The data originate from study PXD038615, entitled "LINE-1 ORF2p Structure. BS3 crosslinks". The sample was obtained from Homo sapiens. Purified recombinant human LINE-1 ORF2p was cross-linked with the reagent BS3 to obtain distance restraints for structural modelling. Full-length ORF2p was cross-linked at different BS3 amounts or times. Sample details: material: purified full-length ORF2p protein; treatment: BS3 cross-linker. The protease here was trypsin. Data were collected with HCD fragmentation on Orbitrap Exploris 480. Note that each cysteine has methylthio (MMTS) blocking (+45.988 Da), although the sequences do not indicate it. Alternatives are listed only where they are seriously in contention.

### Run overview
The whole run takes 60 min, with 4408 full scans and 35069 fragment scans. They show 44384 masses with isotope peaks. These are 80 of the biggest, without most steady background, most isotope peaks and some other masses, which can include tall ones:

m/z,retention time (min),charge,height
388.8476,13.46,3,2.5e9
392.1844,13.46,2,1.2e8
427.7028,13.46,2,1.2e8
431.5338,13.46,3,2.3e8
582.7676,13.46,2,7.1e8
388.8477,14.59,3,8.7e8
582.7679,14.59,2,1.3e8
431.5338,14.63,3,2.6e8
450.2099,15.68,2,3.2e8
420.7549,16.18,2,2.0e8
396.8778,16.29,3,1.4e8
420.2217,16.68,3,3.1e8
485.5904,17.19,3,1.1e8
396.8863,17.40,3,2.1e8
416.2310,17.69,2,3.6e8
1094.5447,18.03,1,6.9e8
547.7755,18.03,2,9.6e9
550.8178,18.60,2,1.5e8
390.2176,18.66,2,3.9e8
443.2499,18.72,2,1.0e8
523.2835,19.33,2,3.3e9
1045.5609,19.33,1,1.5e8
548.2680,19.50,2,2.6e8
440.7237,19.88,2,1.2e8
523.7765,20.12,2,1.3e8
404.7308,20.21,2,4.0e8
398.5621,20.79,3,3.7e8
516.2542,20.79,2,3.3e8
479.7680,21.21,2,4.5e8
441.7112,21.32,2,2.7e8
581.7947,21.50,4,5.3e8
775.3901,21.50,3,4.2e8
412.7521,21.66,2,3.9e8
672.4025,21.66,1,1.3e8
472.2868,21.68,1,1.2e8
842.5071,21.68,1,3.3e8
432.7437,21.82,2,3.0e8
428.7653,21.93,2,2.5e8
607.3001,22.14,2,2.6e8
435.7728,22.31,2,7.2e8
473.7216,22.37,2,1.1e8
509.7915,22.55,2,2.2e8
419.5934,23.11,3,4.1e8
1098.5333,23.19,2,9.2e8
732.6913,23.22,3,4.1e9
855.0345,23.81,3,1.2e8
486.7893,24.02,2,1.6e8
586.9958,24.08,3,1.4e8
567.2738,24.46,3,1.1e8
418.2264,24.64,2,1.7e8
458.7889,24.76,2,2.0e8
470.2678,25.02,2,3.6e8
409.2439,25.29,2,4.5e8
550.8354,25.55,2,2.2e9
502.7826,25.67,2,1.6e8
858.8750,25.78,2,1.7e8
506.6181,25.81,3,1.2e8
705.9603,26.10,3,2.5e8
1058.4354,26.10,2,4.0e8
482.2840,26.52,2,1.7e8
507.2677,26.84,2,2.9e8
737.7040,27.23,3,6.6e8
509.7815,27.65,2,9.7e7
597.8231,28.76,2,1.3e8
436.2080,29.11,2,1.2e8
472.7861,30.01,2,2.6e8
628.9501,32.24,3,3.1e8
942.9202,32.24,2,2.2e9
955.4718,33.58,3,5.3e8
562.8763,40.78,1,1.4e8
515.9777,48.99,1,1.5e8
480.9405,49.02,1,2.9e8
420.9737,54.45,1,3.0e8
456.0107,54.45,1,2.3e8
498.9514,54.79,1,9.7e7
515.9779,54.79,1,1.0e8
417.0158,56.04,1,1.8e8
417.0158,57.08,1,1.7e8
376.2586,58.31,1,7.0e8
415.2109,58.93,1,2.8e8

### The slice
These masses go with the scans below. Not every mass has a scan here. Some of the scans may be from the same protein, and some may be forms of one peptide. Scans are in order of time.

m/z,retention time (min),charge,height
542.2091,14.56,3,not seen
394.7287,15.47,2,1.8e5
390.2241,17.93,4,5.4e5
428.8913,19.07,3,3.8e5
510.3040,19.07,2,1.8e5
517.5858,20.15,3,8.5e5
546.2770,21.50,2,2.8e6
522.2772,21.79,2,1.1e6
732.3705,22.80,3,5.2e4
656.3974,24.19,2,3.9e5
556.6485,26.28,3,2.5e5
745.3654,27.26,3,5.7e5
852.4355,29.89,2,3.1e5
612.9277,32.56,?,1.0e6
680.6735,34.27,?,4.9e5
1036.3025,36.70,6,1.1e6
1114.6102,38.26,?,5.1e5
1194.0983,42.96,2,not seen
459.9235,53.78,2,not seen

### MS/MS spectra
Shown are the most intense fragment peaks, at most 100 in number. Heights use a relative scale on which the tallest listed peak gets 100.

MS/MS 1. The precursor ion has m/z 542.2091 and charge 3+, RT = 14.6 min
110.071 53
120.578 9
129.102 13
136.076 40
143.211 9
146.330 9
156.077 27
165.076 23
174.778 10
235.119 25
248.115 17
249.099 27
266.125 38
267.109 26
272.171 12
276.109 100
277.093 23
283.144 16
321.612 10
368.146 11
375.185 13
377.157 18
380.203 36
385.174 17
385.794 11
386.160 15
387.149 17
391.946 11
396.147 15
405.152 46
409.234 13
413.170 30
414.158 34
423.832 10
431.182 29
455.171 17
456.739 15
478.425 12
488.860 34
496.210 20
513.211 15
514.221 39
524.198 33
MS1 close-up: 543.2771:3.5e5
Proposed peptide: none found

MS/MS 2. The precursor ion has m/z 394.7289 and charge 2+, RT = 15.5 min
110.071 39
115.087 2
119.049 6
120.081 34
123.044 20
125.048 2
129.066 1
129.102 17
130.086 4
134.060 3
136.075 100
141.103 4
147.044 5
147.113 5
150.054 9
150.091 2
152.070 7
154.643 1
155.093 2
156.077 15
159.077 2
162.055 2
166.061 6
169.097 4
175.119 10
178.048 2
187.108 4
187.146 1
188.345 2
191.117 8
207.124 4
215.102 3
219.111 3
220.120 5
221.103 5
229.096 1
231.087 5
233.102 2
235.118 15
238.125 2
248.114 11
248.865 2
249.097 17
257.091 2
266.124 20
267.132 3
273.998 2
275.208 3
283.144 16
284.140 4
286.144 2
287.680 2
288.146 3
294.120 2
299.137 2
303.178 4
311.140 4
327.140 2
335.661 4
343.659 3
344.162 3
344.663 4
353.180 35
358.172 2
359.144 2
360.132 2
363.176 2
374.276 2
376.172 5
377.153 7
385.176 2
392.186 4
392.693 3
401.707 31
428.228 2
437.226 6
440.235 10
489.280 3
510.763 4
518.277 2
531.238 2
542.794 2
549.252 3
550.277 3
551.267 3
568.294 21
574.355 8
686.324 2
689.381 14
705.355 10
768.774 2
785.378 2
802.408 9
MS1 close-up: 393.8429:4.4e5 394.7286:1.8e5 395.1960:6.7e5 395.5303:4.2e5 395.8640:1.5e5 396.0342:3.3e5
Proposed peptide: not identified

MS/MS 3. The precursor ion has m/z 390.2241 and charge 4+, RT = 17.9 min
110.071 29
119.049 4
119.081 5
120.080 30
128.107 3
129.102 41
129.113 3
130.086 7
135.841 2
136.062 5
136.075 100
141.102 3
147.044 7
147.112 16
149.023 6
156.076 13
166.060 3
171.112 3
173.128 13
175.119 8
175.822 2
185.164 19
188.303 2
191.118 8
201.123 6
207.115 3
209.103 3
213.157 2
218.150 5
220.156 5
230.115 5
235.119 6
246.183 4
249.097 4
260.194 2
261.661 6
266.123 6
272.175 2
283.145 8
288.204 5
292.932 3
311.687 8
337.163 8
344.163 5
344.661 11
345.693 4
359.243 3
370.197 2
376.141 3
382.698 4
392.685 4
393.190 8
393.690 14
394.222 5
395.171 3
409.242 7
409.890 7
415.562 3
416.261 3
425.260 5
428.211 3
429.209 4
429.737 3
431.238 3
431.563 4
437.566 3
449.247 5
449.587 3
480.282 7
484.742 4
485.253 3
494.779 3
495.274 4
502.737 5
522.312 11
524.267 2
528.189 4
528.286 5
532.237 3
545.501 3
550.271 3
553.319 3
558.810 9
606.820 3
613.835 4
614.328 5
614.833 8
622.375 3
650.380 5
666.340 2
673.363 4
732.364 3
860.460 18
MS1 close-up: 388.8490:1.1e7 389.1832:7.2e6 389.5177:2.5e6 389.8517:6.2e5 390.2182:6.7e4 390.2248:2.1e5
Proposed peptide: unidentified

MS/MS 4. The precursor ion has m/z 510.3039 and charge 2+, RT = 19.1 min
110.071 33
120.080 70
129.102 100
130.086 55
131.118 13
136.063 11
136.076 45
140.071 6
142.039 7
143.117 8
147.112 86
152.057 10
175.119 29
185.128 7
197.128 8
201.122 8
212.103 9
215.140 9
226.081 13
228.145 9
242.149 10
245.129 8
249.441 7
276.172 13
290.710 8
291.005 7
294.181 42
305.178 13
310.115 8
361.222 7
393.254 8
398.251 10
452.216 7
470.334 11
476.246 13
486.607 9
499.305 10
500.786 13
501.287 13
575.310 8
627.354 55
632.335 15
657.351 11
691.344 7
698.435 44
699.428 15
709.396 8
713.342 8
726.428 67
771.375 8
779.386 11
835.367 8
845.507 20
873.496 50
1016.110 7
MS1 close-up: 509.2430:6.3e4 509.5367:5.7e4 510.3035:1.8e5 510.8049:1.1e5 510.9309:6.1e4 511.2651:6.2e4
Proposed peptide: RLQTQVFK
Est. probability: 85%
Other candidates: none of these (prob. 15%)
From: Small ribosomal subunit protein uS4 (RPS9, P46781)
Assignments:
147.112 → y_1
294.181 → y_2
393.254 → y_3
398.251 → b_3
499.305 → b_4
627.354 → b_5
726.428 → b_6
873.496 → b_7
129.102 → y_1-H2O
130.086 → y_1-NH3
276.172 → y_2-H2O
305.178 → b_5-H2O²⁺
709.396 → b_6-NH3
698.435 → a_6
242.149 → LQ internal
120.080 → Imm-F

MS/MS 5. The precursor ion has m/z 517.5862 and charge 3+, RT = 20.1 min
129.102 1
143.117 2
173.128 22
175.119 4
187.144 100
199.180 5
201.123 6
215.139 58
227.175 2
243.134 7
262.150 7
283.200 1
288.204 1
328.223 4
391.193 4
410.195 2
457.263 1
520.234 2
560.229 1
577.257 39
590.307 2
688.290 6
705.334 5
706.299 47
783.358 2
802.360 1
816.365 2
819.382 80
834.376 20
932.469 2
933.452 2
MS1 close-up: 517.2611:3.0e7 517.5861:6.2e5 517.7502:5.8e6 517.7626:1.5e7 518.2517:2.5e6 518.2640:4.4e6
Proposed peptide: no confident match
Part of the spectrum fits: TLLEGEESR, charge 2, m/z 517.26; its peaks: y_1 175.119, b_2 215.139, y_2 262.150, b_3 328.223, y_3 391.193, b_4 457.263, y_4 520.234, y_5 577.257, y_6 706.299, y_7 819.382, y_8 932.469

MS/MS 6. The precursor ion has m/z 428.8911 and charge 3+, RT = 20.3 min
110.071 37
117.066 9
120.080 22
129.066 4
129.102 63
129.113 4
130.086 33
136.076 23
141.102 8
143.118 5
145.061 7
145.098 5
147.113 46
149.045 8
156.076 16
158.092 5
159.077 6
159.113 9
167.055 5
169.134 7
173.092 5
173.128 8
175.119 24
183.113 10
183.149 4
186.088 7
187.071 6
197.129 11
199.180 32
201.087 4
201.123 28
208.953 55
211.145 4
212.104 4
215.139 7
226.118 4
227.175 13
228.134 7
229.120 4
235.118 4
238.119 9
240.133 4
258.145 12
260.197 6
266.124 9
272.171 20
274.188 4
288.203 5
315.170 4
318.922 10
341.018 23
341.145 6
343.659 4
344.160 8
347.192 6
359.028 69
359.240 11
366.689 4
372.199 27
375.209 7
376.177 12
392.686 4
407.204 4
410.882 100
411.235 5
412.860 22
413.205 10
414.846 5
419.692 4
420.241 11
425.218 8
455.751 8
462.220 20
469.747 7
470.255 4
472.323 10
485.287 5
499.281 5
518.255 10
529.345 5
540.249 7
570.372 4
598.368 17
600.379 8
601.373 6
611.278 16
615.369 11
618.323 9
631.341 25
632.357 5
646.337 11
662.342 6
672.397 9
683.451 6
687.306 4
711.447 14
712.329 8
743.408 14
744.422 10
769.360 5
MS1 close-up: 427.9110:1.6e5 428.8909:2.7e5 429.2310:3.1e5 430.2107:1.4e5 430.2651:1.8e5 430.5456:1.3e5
Proposed peptide: none found

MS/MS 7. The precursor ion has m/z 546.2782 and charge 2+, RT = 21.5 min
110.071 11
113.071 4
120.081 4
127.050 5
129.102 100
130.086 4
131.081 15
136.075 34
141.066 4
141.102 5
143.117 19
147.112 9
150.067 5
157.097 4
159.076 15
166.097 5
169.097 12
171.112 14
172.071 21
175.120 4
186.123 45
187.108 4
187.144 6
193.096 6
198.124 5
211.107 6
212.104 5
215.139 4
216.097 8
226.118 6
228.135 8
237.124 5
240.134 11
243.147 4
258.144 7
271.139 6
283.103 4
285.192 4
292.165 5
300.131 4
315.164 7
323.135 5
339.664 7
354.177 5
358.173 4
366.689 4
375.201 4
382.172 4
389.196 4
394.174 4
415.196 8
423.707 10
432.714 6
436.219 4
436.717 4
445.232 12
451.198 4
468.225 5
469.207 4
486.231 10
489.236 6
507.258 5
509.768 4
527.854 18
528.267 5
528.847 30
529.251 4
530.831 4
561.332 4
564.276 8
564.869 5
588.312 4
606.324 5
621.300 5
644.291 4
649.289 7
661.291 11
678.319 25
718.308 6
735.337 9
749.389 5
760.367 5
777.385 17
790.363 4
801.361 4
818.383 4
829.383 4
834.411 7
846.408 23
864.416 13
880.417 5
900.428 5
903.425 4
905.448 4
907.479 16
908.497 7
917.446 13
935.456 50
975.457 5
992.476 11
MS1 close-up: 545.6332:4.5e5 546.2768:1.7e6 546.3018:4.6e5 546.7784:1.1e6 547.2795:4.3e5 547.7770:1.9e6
Proposed peptide: VGTVTM(+15.99)GPSAR
Est. probability: 40%
Other candidates: none of these (prob. 60%)
From: Mediator of RNA polymerase II transcription subunit 20 (MED20, Q9H944), if the peptide is right
Assignments:
175.120 → y_1
735.337 → y_7
834.411 → y_8
935.456 → y_9
992.476 → y_10
157.097 → b_2
258.144 → b_3
846.408 → b_9
917.446 → b_10
718.308 → y_7-NH3
975.457 → y_10-NH3
240.134 → b_3-H2O
129.102 → a_2

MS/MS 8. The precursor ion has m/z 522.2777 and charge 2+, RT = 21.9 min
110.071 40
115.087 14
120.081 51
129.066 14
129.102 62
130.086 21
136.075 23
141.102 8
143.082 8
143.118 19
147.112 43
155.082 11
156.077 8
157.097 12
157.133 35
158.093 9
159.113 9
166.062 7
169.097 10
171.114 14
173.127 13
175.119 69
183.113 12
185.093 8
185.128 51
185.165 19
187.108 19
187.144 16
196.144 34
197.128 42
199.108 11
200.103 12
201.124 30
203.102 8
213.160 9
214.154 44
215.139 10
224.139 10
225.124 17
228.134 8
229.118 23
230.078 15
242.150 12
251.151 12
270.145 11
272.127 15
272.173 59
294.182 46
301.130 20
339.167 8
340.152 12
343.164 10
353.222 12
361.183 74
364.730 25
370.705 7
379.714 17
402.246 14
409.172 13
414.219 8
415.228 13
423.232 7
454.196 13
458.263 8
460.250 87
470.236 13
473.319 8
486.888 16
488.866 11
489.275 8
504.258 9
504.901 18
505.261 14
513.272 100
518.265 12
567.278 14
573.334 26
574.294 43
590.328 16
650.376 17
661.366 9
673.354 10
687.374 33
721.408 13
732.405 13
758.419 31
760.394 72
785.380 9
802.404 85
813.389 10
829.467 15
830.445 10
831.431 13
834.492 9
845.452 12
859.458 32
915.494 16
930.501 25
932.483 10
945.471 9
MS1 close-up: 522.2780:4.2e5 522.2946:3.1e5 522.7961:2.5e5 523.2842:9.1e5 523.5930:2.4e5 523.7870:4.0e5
Proposed peptide: QLDNIVGER
Est. probability: 99%
From: Keratin, type II cytoskeletal 6B (KRT6B, P04259) (or a close relative), a common contaminant
Assignments:
175.119 → y_1
361.183 → y_3
460.250 → y_4
573.334 → y_5
687.374 → y_6
802.404 → y_7
915.494 → y_8
242.150 → b_2
158.093 → y_1-NH3
785.380 → y_7-NH3
224.139 → b_2-H2O
225.124 → b_2-NH3
339.167 → b_3-H2O
340.152 → b_3-NH3
454.196 → b_4-NH3
567.278 → b_5-NH3
214.154 → a_2
513.272 → precursor-H2O²⁺
343.164 → LDN internal

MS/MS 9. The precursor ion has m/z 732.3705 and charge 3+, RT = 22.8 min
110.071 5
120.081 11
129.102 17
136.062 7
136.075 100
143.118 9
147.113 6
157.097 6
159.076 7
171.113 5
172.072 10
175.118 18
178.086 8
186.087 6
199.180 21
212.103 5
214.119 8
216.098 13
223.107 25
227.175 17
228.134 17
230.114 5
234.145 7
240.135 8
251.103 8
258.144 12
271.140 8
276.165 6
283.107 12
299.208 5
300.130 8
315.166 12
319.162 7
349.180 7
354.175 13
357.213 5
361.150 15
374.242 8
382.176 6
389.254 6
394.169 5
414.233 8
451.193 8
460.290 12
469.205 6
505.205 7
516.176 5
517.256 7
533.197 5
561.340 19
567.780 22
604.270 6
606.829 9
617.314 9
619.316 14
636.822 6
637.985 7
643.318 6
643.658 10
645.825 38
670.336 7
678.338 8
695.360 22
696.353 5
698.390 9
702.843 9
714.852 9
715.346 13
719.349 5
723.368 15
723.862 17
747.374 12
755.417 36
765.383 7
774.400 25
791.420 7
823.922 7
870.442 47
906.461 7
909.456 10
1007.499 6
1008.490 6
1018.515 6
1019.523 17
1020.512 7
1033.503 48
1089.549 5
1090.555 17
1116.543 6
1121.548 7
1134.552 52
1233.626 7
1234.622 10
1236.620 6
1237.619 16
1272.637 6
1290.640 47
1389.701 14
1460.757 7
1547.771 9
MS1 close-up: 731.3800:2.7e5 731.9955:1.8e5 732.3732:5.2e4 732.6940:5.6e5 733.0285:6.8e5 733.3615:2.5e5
Proposed peptide: unassigned

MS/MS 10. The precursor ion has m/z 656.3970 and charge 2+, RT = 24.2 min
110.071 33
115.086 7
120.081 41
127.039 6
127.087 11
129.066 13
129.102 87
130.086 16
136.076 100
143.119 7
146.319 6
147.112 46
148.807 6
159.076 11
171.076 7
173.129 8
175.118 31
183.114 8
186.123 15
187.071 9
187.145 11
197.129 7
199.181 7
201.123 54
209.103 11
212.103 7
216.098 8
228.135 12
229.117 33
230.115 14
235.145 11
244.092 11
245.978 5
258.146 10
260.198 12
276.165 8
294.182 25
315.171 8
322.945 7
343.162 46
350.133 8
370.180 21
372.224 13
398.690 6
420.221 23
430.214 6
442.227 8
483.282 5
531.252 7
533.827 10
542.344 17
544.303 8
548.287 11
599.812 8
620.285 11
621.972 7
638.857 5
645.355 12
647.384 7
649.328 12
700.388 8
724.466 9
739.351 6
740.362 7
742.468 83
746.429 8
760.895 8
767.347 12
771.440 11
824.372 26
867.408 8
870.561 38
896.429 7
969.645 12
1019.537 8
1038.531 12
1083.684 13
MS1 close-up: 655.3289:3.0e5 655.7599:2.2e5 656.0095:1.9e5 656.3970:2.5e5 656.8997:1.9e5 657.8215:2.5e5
Proposed peptide: no reliable match

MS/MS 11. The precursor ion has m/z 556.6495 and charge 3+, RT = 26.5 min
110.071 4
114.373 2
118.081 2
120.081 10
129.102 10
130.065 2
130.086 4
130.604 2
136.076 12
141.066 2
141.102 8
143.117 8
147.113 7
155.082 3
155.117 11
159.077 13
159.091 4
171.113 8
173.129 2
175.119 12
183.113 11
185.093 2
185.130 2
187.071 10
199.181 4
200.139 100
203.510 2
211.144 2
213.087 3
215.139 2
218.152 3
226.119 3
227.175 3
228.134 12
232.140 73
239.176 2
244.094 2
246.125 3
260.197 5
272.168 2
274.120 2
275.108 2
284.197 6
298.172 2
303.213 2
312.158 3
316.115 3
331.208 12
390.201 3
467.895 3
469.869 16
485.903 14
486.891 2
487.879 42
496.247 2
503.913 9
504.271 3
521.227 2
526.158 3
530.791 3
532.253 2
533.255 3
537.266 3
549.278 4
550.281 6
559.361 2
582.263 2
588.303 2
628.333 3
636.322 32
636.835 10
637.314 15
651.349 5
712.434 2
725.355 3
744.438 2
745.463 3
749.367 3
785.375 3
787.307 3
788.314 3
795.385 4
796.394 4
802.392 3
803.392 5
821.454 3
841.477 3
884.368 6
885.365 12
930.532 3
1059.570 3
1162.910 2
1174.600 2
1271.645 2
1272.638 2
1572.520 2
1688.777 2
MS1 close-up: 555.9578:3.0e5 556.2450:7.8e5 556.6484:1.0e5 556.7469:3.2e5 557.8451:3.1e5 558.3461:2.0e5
Proposed peptide: no peptide assigned

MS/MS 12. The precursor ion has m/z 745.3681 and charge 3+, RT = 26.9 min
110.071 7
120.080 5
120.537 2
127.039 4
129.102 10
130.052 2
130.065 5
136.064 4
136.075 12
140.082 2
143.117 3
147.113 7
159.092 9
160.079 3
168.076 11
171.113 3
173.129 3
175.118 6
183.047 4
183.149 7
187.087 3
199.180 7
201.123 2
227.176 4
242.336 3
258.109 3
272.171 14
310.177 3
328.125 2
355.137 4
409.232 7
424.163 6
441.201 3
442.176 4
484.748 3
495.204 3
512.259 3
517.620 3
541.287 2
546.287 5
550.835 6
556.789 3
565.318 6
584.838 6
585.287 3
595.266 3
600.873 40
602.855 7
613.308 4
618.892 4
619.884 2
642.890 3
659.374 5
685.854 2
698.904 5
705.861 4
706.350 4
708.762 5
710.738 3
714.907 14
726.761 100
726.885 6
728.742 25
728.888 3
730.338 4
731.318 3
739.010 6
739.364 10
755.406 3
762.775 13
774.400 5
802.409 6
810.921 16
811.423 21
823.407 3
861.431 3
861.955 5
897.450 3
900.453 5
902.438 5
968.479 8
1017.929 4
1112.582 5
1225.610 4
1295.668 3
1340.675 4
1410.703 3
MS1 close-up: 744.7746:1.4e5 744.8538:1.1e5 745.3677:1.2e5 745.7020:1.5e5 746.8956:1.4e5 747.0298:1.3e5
Proposed peptide: none found

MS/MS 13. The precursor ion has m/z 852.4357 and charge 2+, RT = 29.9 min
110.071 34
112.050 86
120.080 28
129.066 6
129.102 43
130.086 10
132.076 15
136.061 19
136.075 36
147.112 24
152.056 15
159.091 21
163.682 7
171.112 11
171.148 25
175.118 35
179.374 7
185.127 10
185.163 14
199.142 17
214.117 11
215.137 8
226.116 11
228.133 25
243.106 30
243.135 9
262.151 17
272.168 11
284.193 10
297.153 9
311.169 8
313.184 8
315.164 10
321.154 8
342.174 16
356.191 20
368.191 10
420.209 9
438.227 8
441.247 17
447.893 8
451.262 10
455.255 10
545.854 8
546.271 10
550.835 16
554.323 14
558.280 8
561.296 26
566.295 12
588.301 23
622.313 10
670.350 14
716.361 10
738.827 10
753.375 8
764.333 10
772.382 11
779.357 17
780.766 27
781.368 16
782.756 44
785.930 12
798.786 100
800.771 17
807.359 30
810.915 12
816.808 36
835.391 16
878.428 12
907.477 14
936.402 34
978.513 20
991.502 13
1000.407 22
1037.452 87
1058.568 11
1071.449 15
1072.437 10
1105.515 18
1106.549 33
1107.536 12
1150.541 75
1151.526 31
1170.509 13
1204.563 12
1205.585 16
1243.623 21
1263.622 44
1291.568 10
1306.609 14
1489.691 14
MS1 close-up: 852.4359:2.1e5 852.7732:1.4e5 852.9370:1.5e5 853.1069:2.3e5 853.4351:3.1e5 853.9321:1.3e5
Proposed peptide: VVNQLLTEM(+15.99)DGLEAR
Est. probability: 99%
From: Nuclear valosin-containing protein-like (NVL, O15381)
Assignments:
175.118 → y_1
807.359 → y_7
936.402 → y_8
1037.452 → y_9
1150.541 → y_10
1263.622 → y_11
753.375 → y_13²⁺
199.142 → b_2
313.184 → b_3
441.247 → b_4
554.323 → b_5
171.148 → a_2
342.174 → VNQ internal
356.191 → NQL internal
455.255 → VNQL internal

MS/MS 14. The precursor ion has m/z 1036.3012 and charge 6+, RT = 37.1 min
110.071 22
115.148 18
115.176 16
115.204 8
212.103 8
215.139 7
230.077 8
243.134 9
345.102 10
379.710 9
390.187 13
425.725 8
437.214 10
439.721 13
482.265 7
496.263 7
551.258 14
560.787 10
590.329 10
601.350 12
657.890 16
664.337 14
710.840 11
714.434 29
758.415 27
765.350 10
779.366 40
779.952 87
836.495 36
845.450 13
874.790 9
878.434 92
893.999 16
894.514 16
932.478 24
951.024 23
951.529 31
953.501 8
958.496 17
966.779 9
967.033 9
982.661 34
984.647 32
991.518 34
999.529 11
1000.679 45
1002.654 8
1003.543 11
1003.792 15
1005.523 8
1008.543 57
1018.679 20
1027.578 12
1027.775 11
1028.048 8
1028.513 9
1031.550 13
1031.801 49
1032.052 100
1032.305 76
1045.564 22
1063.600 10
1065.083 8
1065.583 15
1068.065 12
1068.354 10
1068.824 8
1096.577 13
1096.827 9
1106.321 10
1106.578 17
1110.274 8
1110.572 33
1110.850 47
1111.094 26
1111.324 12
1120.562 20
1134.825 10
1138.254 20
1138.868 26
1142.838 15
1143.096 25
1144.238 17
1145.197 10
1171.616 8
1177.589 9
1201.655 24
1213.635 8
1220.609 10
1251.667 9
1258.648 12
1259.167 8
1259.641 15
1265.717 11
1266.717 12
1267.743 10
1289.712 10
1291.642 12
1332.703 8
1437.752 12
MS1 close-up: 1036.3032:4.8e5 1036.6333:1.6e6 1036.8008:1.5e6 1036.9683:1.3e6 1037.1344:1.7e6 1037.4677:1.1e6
Proposed peptide: unassigned

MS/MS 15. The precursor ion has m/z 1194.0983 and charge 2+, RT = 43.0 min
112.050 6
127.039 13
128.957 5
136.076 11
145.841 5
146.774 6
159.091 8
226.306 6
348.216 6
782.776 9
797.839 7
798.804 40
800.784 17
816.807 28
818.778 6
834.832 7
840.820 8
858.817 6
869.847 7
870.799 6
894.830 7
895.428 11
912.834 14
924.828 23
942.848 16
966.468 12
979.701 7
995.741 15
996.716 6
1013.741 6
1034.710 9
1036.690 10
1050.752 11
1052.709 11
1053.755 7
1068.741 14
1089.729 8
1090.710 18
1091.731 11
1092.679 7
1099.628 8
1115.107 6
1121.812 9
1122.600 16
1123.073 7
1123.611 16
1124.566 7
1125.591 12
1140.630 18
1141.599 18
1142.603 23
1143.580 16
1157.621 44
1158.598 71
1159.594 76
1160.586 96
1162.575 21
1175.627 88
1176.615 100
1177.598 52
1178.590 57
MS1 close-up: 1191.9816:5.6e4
Proposed peptide: no reliable match

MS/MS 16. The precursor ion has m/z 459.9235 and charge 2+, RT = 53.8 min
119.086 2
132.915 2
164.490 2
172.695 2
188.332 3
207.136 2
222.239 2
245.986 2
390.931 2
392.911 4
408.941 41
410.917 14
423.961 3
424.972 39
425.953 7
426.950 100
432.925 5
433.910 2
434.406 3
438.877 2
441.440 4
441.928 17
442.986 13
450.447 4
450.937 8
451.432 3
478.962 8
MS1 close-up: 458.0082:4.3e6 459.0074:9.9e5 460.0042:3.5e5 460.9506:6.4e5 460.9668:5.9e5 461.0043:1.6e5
Proposed peptide: not identified

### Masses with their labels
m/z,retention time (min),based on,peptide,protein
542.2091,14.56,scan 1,unknown,-
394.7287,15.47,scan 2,unknown,-
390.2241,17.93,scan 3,unknown,-
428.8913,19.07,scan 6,unknown,-
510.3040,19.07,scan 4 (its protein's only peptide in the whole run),RLQTQVFK,RPS9 (rests on one peptide)
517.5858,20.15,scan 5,unknown,-
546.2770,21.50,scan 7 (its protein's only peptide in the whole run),VGTVTM(+15.99)GPSAR (only a guess),"MED20, if the peptide is right (rests on one peptide)"
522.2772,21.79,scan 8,QLDNIVGER,"KRT6B (or a close relative), a contaminant"
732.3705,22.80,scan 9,unknown,-
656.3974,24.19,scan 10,unknown,-
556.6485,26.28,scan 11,unknown,-
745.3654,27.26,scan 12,unknown,-
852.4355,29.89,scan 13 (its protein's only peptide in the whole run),VVNQLLTEM(+15.99)DGLEAR,NVL (rests on one peptide)
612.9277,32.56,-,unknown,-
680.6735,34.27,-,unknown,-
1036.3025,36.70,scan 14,unknown,-
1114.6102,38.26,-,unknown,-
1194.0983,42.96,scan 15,unknown,-
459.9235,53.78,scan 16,unknown,-